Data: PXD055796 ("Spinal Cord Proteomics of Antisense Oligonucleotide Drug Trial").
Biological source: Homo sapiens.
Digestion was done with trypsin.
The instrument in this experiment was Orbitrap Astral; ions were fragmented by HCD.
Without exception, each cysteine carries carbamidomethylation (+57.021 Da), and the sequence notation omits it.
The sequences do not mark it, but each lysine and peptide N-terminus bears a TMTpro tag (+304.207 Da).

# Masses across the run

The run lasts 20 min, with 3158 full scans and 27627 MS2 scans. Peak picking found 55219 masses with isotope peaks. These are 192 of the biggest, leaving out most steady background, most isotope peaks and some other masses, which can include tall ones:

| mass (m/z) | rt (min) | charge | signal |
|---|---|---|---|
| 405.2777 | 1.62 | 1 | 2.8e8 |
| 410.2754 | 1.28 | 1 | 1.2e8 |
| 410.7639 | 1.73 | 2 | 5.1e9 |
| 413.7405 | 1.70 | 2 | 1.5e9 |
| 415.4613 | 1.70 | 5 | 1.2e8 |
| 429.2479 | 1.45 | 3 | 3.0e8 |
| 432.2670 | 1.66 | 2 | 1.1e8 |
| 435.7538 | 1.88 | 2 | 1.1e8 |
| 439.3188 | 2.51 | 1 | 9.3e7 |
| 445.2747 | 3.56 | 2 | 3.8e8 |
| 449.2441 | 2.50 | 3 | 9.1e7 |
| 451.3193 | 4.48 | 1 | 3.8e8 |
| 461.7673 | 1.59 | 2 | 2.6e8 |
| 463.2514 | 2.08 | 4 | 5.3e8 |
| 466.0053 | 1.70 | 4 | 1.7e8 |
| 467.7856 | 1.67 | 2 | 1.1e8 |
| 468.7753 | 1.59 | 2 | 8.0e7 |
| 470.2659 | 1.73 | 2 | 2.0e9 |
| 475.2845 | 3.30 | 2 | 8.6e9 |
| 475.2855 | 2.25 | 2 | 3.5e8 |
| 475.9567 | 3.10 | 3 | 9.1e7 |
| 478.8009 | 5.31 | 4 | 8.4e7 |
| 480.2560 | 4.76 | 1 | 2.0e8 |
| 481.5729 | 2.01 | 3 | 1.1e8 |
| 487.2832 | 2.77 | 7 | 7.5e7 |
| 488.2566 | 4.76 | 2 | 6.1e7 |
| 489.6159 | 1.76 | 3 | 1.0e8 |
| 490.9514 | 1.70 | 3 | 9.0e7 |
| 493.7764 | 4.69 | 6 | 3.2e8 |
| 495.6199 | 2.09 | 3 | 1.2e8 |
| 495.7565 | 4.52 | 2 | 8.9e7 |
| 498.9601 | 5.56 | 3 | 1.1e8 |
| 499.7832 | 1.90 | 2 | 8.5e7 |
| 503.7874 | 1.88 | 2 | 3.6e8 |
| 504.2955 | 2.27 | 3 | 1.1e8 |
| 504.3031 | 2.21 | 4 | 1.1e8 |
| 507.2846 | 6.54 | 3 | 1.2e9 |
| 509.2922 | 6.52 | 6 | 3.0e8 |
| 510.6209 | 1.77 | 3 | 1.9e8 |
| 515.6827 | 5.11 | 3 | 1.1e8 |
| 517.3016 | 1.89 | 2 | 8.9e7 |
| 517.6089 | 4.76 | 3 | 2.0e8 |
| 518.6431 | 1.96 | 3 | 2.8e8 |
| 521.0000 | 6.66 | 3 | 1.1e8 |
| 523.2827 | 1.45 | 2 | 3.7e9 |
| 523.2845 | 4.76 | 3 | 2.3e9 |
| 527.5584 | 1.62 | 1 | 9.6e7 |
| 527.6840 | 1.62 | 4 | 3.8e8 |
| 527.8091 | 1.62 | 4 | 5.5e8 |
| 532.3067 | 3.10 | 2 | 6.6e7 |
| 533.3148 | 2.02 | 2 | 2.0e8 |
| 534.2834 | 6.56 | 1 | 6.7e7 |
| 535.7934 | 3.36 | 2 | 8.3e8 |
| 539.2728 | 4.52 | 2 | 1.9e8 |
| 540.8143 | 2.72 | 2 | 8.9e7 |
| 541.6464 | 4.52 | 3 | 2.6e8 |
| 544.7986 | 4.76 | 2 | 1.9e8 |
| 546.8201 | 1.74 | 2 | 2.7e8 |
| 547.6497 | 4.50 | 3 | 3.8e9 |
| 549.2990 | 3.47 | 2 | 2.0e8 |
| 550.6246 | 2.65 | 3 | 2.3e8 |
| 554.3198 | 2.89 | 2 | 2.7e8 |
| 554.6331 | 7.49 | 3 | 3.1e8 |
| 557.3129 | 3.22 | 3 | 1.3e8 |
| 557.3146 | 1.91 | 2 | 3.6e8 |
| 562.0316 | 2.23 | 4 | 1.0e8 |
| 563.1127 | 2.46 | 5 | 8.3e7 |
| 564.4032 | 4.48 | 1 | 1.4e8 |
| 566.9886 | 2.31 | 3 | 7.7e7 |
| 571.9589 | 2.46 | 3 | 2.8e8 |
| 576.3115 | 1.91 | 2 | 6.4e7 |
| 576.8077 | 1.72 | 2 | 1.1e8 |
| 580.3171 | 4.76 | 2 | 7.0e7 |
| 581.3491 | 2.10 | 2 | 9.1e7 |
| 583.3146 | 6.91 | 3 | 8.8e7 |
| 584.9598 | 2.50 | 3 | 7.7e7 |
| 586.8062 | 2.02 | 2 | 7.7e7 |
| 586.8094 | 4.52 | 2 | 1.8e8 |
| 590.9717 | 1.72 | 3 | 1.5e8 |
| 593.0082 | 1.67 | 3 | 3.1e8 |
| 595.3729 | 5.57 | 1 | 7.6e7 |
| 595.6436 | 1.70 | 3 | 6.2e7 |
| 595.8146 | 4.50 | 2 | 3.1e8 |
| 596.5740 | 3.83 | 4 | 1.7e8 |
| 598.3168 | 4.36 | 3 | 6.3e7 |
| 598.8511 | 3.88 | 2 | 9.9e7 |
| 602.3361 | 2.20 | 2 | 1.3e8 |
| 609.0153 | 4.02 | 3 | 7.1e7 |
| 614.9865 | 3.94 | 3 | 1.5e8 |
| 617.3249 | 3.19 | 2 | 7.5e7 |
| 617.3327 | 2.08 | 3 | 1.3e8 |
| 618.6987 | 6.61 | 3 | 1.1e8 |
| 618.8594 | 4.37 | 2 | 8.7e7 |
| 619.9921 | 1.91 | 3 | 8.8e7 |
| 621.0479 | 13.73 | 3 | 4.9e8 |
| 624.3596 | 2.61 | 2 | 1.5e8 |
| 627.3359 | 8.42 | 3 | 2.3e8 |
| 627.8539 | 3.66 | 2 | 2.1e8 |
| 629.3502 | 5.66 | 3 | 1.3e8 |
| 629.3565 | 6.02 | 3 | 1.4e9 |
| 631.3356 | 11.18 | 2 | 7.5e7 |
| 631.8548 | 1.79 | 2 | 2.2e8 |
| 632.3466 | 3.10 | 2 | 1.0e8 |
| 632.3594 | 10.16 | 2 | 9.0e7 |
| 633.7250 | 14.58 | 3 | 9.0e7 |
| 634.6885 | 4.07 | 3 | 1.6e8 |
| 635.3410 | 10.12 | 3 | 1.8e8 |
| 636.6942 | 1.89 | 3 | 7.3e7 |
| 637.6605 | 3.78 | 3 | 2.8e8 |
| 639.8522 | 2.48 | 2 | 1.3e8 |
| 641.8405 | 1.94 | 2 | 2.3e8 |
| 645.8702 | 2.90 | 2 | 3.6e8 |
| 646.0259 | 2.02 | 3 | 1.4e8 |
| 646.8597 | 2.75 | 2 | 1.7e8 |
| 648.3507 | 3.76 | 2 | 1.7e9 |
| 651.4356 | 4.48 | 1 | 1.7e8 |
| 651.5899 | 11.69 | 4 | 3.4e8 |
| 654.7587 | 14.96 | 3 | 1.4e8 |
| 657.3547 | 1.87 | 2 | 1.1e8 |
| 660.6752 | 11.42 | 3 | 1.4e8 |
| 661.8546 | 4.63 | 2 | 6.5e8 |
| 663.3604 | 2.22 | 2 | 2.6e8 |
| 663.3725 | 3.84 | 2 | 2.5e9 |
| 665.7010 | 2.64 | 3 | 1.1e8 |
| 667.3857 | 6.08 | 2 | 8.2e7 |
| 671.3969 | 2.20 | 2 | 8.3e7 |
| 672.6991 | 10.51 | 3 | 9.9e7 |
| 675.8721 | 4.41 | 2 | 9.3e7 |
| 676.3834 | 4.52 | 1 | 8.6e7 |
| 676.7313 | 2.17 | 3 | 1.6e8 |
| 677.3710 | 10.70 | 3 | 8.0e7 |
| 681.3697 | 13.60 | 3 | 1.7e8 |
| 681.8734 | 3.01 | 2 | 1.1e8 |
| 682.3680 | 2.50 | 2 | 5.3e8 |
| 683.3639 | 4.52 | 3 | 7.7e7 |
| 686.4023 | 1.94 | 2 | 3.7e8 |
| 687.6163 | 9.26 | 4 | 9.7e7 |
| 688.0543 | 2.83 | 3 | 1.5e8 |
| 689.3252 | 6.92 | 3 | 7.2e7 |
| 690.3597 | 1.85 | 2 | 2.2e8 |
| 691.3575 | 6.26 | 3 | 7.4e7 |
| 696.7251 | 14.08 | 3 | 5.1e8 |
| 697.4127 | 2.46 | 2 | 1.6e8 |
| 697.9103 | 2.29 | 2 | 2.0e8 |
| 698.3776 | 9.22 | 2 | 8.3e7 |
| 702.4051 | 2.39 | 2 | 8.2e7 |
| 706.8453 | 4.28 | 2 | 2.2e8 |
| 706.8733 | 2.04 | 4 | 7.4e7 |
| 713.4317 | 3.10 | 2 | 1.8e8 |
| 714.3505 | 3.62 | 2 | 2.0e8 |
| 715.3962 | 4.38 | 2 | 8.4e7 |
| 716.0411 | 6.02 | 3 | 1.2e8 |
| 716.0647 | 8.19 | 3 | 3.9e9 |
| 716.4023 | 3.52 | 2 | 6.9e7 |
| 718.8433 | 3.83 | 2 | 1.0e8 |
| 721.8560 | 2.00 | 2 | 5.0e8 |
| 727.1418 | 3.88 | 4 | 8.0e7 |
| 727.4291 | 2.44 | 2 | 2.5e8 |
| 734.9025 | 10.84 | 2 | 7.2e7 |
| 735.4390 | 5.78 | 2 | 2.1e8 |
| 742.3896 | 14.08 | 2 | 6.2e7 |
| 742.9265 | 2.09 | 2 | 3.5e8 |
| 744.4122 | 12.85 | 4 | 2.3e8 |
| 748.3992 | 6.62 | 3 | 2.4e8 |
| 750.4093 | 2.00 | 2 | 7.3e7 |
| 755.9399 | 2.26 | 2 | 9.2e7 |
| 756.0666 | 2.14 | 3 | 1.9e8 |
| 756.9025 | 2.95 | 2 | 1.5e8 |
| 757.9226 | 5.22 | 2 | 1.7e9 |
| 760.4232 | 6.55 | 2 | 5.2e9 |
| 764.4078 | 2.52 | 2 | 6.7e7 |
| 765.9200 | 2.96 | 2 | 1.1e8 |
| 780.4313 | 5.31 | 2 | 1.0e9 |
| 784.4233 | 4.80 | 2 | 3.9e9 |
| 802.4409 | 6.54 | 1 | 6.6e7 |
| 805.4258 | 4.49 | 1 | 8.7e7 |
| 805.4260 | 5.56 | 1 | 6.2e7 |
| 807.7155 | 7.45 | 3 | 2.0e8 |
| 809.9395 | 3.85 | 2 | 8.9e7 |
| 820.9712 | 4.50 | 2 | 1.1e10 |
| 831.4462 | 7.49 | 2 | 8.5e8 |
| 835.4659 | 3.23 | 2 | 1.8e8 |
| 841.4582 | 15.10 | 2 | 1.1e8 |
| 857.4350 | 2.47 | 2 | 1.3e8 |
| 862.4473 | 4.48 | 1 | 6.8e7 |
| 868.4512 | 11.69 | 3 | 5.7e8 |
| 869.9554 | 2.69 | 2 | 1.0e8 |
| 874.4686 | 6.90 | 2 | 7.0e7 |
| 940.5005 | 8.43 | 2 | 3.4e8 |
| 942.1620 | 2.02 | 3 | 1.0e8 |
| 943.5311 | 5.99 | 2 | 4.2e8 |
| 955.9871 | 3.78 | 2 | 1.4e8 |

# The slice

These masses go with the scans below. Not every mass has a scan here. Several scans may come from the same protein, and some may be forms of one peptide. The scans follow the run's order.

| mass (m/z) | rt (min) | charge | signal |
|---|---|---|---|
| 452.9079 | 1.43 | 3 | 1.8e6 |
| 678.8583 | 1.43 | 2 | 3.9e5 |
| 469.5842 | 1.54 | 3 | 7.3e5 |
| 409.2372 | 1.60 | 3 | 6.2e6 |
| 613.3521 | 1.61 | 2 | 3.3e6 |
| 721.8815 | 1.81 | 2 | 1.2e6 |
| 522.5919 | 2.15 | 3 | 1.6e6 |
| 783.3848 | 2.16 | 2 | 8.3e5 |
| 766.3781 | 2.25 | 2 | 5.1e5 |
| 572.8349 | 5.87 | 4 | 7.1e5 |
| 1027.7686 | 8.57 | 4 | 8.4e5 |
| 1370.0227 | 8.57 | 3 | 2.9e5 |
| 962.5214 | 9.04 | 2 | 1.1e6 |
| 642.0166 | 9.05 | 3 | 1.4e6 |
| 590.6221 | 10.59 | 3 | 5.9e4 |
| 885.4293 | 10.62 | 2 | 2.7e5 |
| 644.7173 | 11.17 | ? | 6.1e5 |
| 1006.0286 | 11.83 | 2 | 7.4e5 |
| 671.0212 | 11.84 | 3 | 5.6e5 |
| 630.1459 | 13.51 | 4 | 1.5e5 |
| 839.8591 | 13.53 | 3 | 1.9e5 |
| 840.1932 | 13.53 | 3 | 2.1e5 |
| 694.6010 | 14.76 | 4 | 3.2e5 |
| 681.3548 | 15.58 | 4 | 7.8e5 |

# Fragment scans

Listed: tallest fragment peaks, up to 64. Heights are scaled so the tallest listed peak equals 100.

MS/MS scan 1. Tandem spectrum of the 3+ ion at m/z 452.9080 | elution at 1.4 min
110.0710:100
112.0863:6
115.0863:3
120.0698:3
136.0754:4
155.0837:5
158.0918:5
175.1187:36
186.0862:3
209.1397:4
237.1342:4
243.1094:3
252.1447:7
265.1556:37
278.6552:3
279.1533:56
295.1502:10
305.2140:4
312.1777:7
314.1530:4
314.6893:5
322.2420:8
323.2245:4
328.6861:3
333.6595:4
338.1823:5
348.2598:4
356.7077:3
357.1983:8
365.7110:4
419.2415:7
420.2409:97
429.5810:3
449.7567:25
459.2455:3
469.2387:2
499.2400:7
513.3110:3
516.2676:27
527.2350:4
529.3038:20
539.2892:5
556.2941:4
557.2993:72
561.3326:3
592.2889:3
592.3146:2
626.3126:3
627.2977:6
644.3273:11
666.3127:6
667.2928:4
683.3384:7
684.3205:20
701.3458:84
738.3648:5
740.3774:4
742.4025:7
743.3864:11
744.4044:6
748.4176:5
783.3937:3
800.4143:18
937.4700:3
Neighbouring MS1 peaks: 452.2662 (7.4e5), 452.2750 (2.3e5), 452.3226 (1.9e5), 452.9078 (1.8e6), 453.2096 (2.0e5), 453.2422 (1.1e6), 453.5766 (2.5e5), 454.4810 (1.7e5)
Peptide: DHVGQGFHR (prob. 99%)
From: Spermatogenesis-associated protein 20 (SPATA20, Q8TB22)
Ion assignments:
| m/z | ion |
|---|---|
| 175.1187 | y1 |
| 312.1777 | y2 |
| 459.2455 | y3 |
| 516.2676 | y4 |
| 644.3273 | y5 |
| 701.3458 | y6 |
| 800.4143 | y7 |
| 937.4700 | y8 |
| 469.2387 | y8²⁺ |
| 420.2409 | b1 |
| 557.2993 | b2 |
| 279.1533 | b2²⁺ |
| 328.6861 | b3²⁺ |
| 357.1983 | b4²⁺ |
| 158.0918 | y1-NH3 |
| 295.1502 | y2-NH3 |
| 499.2400 | y4-NH3 |
| 627.2977 | y5-NH3 |
| 314.1530 | y5-NH3²⁺ |
| 684.3205 | y6-NH3 |
| 783.3937 | y7-NH3 |
| 539.2892 | b2-H2O |
| 529.3038 | a2 |
| 186.0862 | int. GQ |
| 209.1397 | int. HV-CO |
| 237.1342 | int. HV |
| 243.1094 | int. GQG |
| 110.0710 | H immonium |
| 112.0863 | R-NH3 immonium |
| 305.2140 | cleaved tag |

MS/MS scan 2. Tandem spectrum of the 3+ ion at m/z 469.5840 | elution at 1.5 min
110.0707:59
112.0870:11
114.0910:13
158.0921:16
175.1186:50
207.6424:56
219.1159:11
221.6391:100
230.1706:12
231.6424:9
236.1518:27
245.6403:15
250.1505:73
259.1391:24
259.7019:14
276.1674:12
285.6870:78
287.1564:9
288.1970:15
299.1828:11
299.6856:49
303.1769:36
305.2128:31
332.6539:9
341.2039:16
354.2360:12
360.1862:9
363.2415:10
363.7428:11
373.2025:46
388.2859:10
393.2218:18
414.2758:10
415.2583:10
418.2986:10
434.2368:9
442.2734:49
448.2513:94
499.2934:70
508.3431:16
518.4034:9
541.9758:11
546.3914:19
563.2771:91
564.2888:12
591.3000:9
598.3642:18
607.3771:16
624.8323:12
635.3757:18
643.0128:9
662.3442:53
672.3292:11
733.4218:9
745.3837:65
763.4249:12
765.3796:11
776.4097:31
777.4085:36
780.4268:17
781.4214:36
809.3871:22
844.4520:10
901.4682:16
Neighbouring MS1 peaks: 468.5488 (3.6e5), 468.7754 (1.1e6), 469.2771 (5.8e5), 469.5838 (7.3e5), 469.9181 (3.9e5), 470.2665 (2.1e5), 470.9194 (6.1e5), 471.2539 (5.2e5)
Peptide: HGVM(+15.99)VDATTR (prob. 99%)
From: Isoform Br21 of Ankyrin-1 (ANK1, P16157-21) (or a close relative)
Ion assignments:
| m/z | ion |
|---|---|
| 175.1186 | y1 |
| 276.1674 | y2 |
| 448.2513 | y4 |
| 563.2771 | y5 |
| 662.3442 | y6 |
| 809.3871 | y7 |
| 442.2734 | b1 |
| 221.6391 | b1²⁺ |
| 499.2934 | b2 |
| 250.1505 | b2²⁺ |
| 598.3642 | b3 |
| 299.6856 | b3²⁺ |
| 373.2025 | b4²⁺ |
| 158.0921 | y1-NH3 |
| 259.1391 | y2-NH3 |
| 360.1862 | y3-NH3 |
| 745.3837 | y7-CH4SO |
| 844.4520 | y8-CH4SO |
| 901.4682 | y9-CH4SO |
| 414.2758 | a1 |
| 110.0707 | H immonium |
| 112.0870 | R-NH3 immonium |
| 305.2128 | cleaved tag |

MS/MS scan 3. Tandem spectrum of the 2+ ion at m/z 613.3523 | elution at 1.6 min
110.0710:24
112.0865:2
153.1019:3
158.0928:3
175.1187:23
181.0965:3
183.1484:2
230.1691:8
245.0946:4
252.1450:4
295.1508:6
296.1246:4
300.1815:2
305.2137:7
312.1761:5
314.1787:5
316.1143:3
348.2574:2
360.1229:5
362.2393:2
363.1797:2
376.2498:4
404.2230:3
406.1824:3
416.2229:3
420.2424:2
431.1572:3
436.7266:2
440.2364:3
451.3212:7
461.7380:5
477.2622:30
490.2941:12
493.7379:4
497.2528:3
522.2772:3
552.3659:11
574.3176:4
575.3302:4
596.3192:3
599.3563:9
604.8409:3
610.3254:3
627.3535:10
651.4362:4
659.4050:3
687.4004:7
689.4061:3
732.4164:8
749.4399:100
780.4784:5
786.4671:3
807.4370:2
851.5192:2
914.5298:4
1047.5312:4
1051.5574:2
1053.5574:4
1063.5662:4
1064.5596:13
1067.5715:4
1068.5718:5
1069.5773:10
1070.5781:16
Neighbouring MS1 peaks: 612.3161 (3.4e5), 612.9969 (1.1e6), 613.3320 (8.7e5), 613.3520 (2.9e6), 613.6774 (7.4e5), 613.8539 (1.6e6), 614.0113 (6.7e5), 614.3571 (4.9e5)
Peptide: GDPIVQHR (prob. 99%)
From: Signal transducer and activator of transcription 3 (STAT3, P40763)
Ion assignments:
| m/z | ion |
|---|---|
| 175.1187 | y1 |
| 312.1761 | y2 |
| 440.2364 | y3 |
| 749.4399 | y6 |
| 362.2393 | b1 |
| 477.2622 | b2 |
| 574.3176 | b3 |
| 687.4004 | b4 |
| 786.4671 | b5 |
| 914.5298 | b6 |
| 158.0928 | y1-NH3 |
| 295.1508 | y2-NH3 |
| 522.2772 | y4-NH3 |
| 732.4164 | y6-NH3 |
| 659.4050 | a4 |
| 604.8409 | precursor-NH3²⁺ |
| 575.3302 | int. PIVQH |
| 110.0710 | H immonium |
| 112.0865 | R-NH3 immonium |
| 305.2137 | cleaved tag |

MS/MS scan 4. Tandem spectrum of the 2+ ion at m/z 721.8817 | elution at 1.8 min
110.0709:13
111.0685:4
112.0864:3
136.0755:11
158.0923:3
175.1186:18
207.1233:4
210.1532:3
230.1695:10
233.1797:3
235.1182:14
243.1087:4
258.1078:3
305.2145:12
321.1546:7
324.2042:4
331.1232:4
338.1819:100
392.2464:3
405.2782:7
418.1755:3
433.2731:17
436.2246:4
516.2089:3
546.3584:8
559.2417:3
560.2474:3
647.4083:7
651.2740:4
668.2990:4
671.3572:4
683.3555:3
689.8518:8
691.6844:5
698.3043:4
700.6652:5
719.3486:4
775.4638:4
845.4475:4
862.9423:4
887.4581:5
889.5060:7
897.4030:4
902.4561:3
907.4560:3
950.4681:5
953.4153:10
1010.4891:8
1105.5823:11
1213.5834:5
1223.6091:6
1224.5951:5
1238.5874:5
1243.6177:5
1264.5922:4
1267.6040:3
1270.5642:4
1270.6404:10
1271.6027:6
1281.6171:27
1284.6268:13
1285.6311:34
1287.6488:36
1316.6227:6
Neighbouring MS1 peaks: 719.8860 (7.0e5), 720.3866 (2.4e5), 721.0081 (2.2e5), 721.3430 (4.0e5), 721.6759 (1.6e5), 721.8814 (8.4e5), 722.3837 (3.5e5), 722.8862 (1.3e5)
Peptide: QITQNTDYR (prob. 99%)
From: Golgi apparatus protein 1 (GLG1, Q92896)
Ion assignments:
| m/z | ion |
|---|---|
| 175.1186 | y1 |
| 338.1819 | y2 |
| 668.2990 | y5 |
| 897.4030 | y7 |
| 1010.4891 | y8 |
| 433.2731 | b1 |
| 546.3584 | b2 |
| 647.4083 | b3 |
| 775.4638 | b4 |
| 889.5060 | b5 |
| 1105.5823 | b7 |
| 158.0923 | y1-NH3 |
| 321.1546 | y2-NH3 |
| 651.2740 | y5-NH3 |
| 405.2782 | a1 |
| 331.1232 | int. NTD |
| 112.0864 | R-NH3 immonium |
| 136.0755 | Y immonium |
| 305.2145 | cleaved tag |

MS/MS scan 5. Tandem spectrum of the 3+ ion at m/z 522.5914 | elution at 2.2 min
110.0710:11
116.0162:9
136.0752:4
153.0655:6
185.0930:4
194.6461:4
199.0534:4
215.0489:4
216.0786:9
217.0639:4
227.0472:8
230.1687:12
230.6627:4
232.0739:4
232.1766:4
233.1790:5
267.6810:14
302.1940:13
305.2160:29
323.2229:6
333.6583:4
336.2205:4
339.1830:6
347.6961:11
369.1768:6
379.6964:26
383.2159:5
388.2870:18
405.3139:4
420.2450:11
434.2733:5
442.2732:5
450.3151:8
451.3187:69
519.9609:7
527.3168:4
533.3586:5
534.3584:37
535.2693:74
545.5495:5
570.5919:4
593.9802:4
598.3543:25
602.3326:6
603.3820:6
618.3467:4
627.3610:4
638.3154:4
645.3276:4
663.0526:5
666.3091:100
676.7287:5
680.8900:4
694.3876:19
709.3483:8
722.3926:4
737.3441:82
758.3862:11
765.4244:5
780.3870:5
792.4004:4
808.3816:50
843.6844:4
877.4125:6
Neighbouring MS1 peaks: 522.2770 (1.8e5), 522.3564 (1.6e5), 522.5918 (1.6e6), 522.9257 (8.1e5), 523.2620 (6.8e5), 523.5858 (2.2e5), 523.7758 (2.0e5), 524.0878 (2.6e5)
Peptide: DDMAACM(+15.99)K (prob. 99%)
From: 14-3-3 protein zeta/delta (YWHAZ, P63104)
Ion assignments:
| m/z | ion |
|---|---|
| 451.3187 | y1 |
| 598.3543 | y2 |
| 758.3862 | y3 |
| 379.6964 | y3²⁺ |
| 420.2450 | b1 |
| 535.2693 | b2 |
| 666.3091 | b3 |
| 737.3441 | b4 |
| 808.3816 | b5 |
| 534.3584 | y2-CH4SO |
| 694.3876 | y3-CH4SO |
| 347.6961 | y3-CH4SO²⁺ |
| 765.4244 | y4-CH4SO |
| 638.3154 | a3 |
| 709.3483 | a4 |
| 780.3870 | a5 |
| 232.0739 | int. AC |
| 305.2160 | cleaved tag |

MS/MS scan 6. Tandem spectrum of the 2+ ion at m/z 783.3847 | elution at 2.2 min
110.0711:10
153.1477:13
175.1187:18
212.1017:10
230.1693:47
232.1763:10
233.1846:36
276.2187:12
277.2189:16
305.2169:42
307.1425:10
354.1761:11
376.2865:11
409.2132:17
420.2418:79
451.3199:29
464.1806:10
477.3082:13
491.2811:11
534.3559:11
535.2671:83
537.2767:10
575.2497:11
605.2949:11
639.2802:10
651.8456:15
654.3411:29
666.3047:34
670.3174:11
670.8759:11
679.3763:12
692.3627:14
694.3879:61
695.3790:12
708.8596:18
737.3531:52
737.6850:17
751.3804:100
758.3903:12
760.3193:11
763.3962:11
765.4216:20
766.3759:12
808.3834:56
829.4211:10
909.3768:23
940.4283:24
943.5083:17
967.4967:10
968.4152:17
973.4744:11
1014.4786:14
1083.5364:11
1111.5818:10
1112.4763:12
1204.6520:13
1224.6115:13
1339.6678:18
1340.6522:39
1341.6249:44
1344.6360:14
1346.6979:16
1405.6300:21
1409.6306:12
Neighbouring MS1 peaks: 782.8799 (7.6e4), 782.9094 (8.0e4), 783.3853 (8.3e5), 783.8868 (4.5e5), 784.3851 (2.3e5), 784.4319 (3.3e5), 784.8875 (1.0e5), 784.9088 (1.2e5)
The same neutral mass as scan 5, at another charge and at about the same time. The peaks in common include scan 5's b1, b2, b3, b4, b5, y1 and y3.
Peptide: DDMAACM(+15.99)K (prob. 99%)
From: 14-3-3 protein zeta/delta (YWHAZ, P63104)
Ion assignments:
| m/z | ion |
|---|---|
| 451.3199 | y1 |
| 758.3903 | y3 |
| 829.4211 | y4 |
| 420.2418 | b1 |
| 535.2671 | b2 |
| 666.3047 | b3 |
| 737.3531 | b4 |
| 808.3834 | b5 |
| 968.4152 | b6 |
| 534.3559 | y2-CH4SO |
| 694.3879 | y3-CH4SO |
| 765.4216 | y4-CH4SO |
| 967.4967 | y6-CH4SO |
| 1014.4786 | y6-NH3 |
| 751.3804 | precursor-CH4SO²⁺ |
| 305.2169 | cleaved tag |

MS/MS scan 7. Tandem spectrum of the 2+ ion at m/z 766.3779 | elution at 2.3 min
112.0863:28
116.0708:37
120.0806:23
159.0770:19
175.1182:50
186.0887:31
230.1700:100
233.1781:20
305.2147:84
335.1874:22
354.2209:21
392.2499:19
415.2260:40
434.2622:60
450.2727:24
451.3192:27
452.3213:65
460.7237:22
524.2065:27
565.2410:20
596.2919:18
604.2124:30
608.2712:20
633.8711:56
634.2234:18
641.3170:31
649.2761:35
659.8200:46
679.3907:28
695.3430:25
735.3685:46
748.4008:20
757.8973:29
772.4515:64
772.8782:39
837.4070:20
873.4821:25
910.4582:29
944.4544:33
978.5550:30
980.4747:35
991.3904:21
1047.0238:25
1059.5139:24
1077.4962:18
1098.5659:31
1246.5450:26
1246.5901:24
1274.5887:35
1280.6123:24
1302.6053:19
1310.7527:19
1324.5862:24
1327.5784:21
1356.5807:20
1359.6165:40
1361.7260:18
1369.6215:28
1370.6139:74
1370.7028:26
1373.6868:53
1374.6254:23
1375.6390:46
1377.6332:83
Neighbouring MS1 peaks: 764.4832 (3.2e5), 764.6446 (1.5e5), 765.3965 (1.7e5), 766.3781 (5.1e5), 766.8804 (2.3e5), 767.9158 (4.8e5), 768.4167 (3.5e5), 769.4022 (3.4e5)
Peptide: SGCEVTFNGTR (prob. 90%)
From: Transmembrane protein 143 (TMEM143, Q96AN5)
Ion assignments:
| m/z | ion |
|---|---|
| 175.1182 | y1 |
| 695.3430 | y6 |
| 392.2499 | b1 |
| 837.4070 | b5 |
| 112.0863 | R-NH3 immonium |
| 120.0806 | F immonium |
| 305.2147 | cleaved tag |

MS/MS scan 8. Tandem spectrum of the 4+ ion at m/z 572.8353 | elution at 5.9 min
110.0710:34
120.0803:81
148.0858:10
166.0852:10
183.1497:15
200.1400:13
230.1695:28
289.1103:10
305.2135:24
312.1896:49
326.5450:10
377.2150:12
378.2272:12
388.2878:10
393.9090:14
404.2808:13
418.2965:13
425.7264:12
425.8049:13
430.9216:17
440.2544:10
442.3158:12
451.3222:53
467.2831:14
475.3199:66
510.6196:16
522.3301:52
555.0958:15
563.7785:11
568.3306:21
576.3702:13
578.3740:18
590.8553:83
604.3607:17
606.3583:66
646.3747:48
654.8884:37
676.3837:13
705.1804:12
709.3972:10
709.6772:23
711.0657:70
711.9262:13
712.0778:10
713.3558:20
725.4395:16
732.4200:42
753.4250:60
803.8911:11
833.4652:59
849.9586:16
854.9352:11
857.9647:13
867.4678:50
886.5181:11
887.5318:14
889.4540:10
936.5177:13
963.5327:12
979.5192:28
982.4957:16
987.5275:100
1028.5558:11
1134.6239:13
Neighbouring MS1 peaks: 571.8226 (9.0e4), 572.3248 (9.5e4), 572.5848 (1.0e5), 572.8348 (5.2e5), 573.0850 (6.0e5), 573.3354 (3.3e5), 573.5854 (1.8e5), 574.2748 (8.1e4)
Peptide: LGMFNIQHCKK (prob. 99%)
From: Alpha-1-antitrypsin (SERPINA1, P01009)
Ion assignments:
| m/z | ion |
|---|---|
| 451.3222 | y1 |
| 442.3158 | y2²⁺ |
| 522.3301 | y3²⁺ |
| 590.8553 | y4²⁺ |
| 654.8884 | y5²⁺ |
| 418.2965 | b1 |
| 475.3199 | b2 |
| 606.3583 | b3 |
| 753.4250 | b4 |
| 867.4678 | b5 |
| 646.3747 | y5-NH3²⁺ |
| 833.4652 | y8-NH3²⁺ |
| 963.5327 | b6-NH3 |
| 578.3740 | a3 |
| 568.3306 | precursor-H2O⁴⁺ |
| 110.0710 | H immonium |
| 120.0803 | F immonium |
| 305.2135 | cleaved tag |

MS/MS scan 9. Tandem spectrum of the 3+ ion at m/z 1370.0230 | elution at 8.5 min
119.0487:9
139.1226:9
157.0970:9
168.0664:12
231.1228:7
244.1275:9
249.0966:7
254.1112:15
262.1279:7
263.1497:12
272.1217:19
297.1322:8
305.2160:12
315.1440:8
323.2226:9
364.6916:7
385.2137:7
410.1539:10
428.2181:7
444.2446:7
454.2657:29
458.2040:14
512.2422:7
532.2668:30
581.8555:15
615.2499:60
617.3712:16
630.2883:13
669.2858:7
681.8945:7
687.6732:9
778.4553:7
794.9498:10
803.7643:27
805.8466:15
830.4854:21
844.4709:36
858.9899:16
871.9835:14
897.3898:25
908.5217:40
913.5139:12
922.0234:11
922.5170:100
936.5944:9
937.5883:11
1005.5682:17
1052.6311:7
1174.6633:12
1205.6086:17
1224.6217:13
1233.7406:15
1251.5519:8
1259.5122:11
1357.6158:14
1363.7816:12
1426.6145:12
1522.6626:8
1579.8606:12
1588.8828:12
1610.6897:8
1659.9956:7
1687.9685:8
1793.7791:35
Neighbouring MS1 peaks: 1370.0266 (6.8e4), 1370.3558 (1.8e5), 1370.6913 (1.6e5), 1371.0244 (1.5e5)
Peptide: EAKPGAAEPEVGVPSSLSPSSPSSSWTETDVEER (prob. 90%)
From: 2',5'-phosphodiesterase 12 (PDE12, Q6L8Q7)
Ion assignments:
| m/z | ion |
|---|---|
| 532.2668 | y4 |
| 1251.5519 | y10 |
| 1522.6626 | y13 |
| 1793.7791 | y16 |
| 897.3898 | y16²⁺ |
| 937.5883 | b3 |
| 581.8555 | b6²⁺ |
| 1233.7406 | b7 |
| 617.3712 | b7²⁺ |
| 681.8945 | b8²⁺ |
| 1588.8828 | b10 |
| 794.9498 | b10²⁺ |
| 1687.9685 | b11 |
| 844.4709 | b11²⁺ |
| 922.5170 | b13²⁺ |
| 315.1440 | y5-H2O²⁺ |
| 913.5139 | b13-H2O²⁺ |
| 1005.5682 | b15-H2O²⁺ |
| 254.1112 | int. AAE-H2O |
| 272.1217 | int. AAE |
| 305.2160 | cleaved tag |

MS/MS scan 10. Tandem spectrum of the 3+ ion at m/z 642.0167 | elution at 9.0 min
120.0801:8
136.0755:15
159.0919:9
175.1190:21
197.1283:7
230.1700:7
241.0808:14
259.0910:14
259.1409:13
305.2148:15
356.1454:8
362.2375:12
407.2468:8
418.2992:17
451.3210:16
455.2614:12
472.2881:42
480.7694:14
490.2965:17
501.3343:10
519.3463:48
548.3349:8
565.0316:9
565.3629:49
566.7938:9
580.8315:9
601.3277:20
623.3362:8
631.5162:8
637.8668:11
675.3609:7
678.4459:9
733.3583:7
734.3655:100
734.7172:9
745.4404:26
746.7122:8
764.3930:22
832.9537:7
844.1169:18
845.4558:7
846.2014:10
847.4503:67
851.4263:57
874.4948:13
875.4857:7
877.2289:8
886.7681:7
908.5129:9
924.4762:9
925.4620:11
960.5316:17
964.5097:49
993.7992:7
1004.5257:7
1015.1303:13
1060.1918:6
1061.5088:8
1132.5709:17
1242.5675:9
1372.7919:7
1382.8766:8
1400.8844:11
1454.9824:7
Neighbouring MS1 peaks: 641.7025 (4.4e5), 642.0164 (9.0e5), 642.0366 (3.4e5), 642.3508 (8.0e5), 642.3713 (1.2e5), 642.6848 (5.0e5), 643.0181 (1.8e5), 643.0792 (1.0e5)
Peptide: GQEDLILSYEPVTR (prob. 99%)
From: Disks large homolog 2 (DLG2, Q15700)
Ion assignments:
| m/z | ion |
|---|---|
| 175.1190 | y1 |
| 472.2881 | y4 |
| 601.3277 | y5 |
| 764.3930 | y6 |
| 851.4263 | y7 |
| 964.5097 | y8 |
| 362.2375 | b1 |
| 490.2965 | b2 |
| 734.3655 | b4 |
| 847.4503 | b5 |
| 960.5316 | b6 |
| 259.1409 | y2-NH3 |
| 455.2614 | y4-NH3 |
| 197.1283 | int. PV |
| 136.0755 | Y immonium |
| 305.2148 | cleaved tag |

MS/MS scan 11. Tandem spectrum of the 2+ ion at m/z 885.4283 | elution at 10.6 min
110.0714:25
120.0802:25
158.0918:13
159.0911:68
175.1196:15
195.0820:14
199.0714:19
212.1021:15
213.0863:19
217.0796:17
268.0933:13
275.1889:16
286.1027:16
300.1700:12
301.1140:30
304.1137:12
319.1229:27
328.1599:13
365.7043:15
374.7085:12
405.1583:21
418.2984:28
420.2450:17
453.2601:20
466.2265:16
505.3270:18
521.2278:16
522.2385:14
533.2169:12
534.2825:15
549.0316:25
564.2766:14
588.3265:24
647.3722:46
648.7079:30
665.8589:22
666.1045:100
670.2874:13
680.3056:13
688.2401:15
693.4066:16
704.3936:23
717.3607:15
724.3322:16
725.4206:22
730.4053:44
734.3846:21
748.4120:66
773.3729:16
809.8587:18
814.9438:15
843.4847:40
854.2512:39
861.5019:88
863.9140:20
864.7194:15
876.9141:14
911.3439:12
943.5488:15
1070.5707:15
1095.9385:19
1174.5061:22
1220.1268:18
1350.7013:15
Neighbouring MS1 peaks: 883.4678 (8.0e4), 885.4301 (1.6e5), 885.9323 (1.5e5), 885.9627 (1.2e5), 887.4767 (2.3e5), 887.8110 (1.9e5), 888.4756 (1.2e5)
Peptide: DNLTLWTSDTQGD (prob. 99%)
From: 14-3-3 protein zeta/delta (YWHAZ, P63104)
Ion assignments:
| m/z | ion |
|---|---|
| 319.1229 | y3 |
| 420.2450 | b1 |
| 534.2825 | b2 |
| 647.3722 | b3 |
| 748.4120 | b4 |
| 861.5019 | b5 |
| 1350.7013 | b9 |
| 301.1140 | y3-H2O |
| 730.4053 | b4-H2O |
| 843.4847 | b5-H2O |
| 876.9141 | precursor-NH3²⁺ |
| 286.1027 | int. TSD-H2O |
| 304.1137 | int. TSD |
| 159.0911 | W immonium |

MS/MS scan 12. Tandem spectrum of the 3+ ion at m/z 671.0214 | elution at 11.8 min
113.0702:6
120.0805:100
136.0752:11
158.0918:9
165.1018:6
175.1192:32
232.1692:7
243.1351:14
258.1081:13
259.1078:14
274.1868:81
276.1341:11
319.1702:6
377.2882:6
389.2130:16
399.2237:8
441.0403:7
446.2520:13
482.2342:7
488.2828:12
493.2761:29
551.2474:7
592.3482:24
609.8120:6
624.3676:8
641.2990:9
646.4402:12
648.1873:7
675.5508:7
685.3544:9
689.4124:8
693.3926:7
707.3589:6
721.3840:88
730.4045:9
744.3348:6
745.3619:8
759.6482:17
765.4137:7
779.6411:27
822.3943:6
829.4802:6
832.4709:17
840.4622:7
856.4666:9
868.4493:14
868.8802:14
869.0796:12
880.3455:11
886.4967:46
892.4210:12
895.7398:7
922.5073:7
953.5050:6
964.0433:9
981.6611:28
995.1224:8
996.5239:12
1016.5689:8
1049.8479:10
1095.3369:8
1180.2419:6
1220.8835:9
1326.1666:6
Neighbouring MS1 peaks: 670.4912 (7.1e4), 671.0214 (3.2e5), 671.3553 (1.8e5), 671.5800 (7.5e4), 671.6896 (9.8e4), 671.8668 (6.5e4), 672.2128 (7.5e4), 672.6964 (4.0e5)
Peptide: GMVEFQEGVELVDVR (prob. 99%)
From: Integrin beta-4 (ITGB4, P16144)
Ion assignments:
| m/z | ion |
|---|---|
| 175.1192 | y1 |
| 274.1868 | y2 |
| 389.2130 | y3 |
| 488.2828 | y4 |
| 730.4045 | y6 |
| 829.4802 | y7 |
| 886.4967 | y8 |
| 493.2761 | b2 |
| 592.3482 | b3 |
| 721.3840 | b4 |
| 868.4493 | b5 |
| 996.5239 | b6 |
| 158.0918 | y1-NH3 |
| 693.3926 | a4 |
| 840.4622 | a5 |
| 243.1351 | int. EL |
| 258.1081 | int. QE |
| 276.1341 | int. FQ |
| 399.2237 | int. GVEL |
| 120.0805 | F immonium |

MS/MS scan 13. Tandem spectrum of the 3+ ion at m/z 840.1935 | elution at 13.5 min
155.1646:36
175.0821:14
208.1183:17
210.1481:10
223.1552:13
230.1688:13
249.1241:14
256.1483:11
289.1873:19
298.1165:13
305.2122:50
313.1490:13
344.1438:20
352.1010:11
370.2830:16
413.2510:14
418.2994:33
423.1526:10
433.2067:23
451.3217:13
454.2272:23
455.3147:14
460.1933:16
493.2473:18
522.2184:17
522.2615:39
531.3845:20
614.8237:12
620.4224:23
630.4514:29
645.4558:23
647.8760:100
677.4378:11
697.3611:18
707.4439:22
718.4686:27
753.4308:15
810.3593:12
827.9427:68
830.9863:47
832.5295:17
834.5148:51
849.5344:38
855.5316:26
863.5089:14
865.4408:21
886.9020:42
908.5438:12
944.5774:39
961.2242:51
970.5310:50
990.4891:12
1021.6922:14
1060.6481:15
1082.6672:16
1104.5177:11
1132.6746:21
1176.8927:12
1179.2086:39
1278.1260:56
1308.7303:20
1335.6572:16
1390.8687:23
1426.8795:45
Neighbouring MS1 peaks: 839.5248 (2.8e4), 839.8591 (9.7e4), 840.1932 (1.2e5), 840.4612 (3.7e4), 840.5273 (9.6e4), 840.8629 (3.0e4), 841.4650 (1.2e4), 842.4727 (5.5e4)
Peptide: LLVKFPELNYQLK via the M+1 peak (prob. 50%)
From: Signal transducer and activator of transcription 3 (STAT3, P40763), if the peptide is right
Ion assignments:
| m/z | ion |
|---|---|
| 451.3217 | y1 |
| 855.5316 | y4 |
| 1082.6672 | y6 |
| 1308.7303 | y8 |
| 944.5774 | y10²⁺ |
| 418.2994 | b1 |
| 531.3845 | b2 |
| 630.4514 | b3 |
| 718.4686 | b7²⁺ |

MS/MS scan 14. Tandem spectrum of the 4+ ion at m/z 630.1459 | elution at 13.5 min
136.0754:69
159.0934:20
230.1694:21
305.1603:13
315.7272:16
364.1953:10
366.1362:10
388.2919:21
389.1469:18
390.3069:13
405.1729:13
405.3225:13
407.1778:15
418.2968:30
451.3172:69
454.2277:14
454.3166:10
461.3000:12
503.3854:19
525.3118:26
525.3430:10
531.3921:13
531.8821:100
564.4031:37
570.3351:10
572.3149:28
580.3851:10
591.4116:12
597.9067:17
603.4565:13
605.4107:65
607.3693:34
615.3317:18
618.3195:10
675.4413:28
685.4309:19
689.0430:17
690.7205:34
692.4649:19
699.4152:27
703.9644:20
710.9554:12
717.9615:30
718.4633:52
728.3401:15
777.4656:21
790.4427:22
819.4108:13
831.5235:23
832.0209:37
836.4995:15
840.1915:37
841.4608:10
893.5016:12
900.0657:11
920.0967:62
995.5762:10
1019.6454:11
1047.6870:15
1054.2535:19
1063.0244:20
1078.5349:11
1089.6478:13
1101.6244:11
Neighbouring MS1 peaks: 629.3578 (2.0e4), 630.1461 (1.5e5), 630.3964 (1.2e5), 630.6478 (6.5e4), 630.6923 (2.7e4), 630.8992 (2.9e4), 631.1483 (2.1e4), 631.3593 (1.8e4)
Peptide: LLVKFPELNYQLK (prob. 99%)
From: Signal transducer and activator of transcription 3 (STAT3, P40763)
Ion assignments:
| m/z | ion |
|---|---|
| 451.3172 | y1 |
| 564.4031 | y2 |
| 692.4649 | y3 |
| 418.2968 | b1 |
| 531.3921 | b2 |
| 531.8821 | b4²⁺ |
| 605.4107 | b5²⁺ |
| 718.4633 | b7²⁺ |
| 832.0209 | b9²⁺ |
| 675.4413 | y3-NH3 |
| 390.3069 | a1 |
| 503.3854 | a2 |
| 454.2277 | int. PELN |
| 136.0754 | Y immonium |

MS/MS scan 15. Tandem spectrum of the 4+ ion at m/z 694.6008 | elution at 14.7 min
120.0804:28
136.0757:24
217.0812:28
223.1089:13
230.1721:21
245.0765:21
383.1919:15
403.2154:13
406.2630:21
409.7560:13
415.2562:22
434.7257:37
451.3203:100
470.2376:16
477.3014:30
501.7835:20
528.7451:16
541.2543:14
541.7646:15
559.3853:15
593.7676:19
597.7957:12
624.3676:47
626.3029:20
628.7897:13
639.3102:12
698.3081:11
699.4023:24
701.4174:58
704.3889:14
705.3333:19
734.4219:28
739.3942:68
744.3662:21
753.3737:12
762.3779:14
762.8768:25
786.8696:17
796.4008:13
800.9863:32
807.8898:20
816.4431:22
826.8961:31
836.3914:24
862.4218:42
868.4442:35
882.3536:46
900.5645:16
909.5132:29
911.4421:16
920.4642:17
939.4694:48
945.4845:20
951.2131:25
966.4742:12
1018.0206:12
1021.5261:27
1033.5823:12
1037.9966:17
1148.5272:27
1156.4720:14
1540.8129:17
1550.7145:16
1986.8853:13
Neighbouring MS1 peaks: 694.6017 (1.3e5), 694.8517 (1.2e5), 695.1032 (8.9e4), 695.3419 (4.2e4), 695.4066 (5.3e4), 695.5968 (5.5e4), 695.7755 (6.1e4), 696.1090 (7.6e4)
Peptide: TAFDEAIAELDTLNEDSYK with a sodium ion in place of a proton (+21.982 Da); the site is not settled (prob. 90%)
From: 14-3-3 protein theta (YWHAQ, P27348)
Ion assignments:
| m/z | ion |
|---|---|
| 451.3203 | y1 |
| 701.4174 | y3 |
| 816.4431 | y4 |
| 541.2543 | y6²⁺ |
| 597.7957 | y7²⁺ |
| 762.3779 | y10²⁺ |
| 826.8961 | y11²⁺ |
| 862.4218 | y12²⁺ |
| 406.2630 | b1 |
| 477.3014 | b2 |
| 624.3676 | b3 |
| 739.3942 | b4 |
| 868.4442 | b5 |
| 939.4694 | b6 |
| 639.3102 | y8-H2O²⁺ |
| 753.3737 | y10-H2O²⁺ |
| 945.4845 | y14-H2O²⁺ |
| 217.0812 | int. DT |
| 245.0765 | int. DE |
| 120.0804 | F immonium |
| 136.0757 | Y immonium |

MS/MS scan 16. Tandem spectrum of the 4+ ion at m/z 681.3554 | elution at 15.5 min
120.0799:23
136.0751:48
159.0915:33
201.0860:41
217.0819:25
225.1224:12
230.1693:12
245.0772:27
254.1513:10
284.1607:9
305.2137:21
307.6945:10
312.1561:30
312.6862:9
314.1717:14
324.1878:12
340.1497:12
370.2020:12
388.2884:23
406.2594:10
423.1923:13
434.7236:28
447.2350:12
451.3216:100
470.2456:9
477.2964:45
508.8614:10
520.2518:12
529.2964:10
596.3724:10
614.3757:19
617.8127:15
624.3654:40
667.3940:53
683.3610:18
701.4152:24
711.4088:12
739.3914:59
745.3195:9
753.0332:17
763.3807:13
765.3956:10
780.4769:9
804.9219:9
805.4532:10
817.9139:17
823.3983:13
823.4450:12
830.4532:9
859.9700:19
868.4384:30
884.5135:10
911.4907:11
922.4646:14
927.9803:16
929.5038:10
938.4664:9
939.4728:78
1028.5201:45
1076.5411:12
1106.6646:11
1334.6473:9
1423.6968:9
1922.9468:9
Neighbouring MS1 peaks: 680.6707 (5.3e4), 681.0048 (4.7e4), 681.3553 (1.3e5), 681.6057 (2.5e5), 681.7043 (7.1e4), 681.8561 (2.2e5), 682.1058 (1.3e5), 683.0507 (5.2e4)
Peptide: TAFDEAIAELDTLS(-18.01)EESYK (prob. 50%); alternatively TAFDEAIAELDTLSE(-18.01)ESYK (prob. 35%)
From: 14-3-3 protein zeta/delta (YWHAZ, P63104)
Ion assignments for the leading candidate:
| m/z | ion |
|---|---|
| 451.3216 | y1 |
| 614.3757 | y2 |
| 307.6945 | y2²⁺ |
| 701.4152 | y3 |
| 830.4532 | y4 |
| 1028.5201 | y6 |
| 927.9803 | y14²⁺ |
| 406.2594 | b1 |
| 477.2964 | b2 |
| 624.3654 | b3 |
| 739.3914 | b4 |
| 868.4384 | b5 |
| 939.4728 | b6 |
| 596.3724 | a3 |
| 201.0860 | int. EA |
| 217.0819 | int. DT |
| 245.0772 | int. DE |
| 284.1607 | int. TLS(-18.01) |
| 312.1561 | int. LS(-18.01)E |
| 314.1717 | int. EAI |
| 120.0799 | F immonium |
| 136.0751 | Y immonium |
| 305.2137 | cleaved tag |

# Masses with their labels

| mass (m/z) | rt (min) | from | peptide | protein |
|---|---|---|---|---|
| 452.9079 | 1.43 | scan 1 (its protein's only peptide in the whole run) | DHVGQGFHR | SPATA20 (rests on one peptide) |
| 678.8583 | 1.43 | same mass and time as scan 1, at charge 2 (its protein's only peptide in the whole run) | DHVGQGFHR | SPATA20 (rests on one peptide) |
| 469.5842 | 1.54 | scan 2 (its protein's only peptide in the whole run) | HGVM(+15.99)VDATTR | ANK1 (or a close relative) (rests on one peptide) |
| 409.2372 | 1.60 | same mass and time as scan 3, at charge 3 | GDPIVQHR | STAT3 |
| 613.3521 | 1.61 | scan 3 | GDPIVQHR | STAT3 |
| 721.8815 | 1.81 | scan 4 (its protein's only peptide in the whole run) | QITQNTDYR | GLG1 (rests on one peptide) |
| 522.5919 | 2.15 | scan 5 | DDMAACM(+15.99)K | YWHAZ |
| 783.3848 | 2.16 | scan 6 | DDMAACM(+15.99)K | YWHAZ |
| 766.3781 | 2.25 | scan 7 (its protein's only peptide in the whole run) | SGCEVTFNGTR | TMEM143 (rests on one peptide) |
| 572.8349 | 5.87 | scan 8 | LGMFNIQHCKK | SERPINA1 |
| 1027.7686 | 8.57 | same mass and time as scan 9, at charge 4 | EAKPGAAEPEVGVPSSLSPSSPSSSWTETDVEER | PDE12 |
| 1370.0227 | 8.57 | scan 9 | EAKPGAAEPEVGVPSSLSPSSPSSSWTETDVEER | PDE12 |
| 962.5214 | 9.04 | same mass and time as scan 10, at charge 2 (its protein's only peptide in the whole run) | GQEDLILSYEPVTR | DLG2 (rests on one peptide) |
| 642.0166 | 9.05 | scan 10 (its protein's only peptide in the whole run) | GQEDLILSYEPVTR | DLG2 (rests on one peptide) |
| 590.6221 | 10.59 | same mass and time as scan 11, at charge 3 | DNLTLWTSDTQGD | YWHAZ |
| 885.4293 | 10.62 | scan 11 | DNLTLWTSDTQGD | YWHAZ |
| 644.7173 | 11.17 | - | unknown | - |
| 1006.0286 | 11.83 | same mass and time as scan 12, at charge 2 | GMVEFQEGVELVDVR | ITGB4 |
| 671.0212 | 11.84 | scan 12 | GMVEFQEGVELVDVR | ITGB4 |
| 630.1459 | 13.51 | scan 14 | LLVKFPELNYQLK | STAT3 |
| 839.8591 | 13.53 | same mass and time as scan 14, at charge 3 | LLVKFPELNYQLK | STAT3 |
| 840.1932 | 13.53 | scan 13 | LLVKFPELNYQLK via the M+1 peak (uncertain) | STAT3, if the peptide is right |
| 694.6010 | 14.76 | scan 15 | TAFDEAIAELDTLNEDSYK + a sodium ion in place of a proton (+21.982 Da) (site open) | YWHAQ |
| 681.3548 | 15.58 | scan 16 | TAFDEAIAELDTLS(-18.01)EESYK (site uncertain) | YWHAZ |

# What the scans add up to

- Scans 3 and 14: 2 peptides of Signal transducer and activator of transcription 3 (STAT3, P40763). These scans cover residues 295-302 and 351-363 of its 770 residues. Scan 13 may belong here too.
- Scans 5, 6, 11 and 16: 3 peptides of 14-3-3 protein zeta/delta (YWHAZ, P63104). These scans cover residues 20-27, 194-212 and 223-235 of its 245 residues.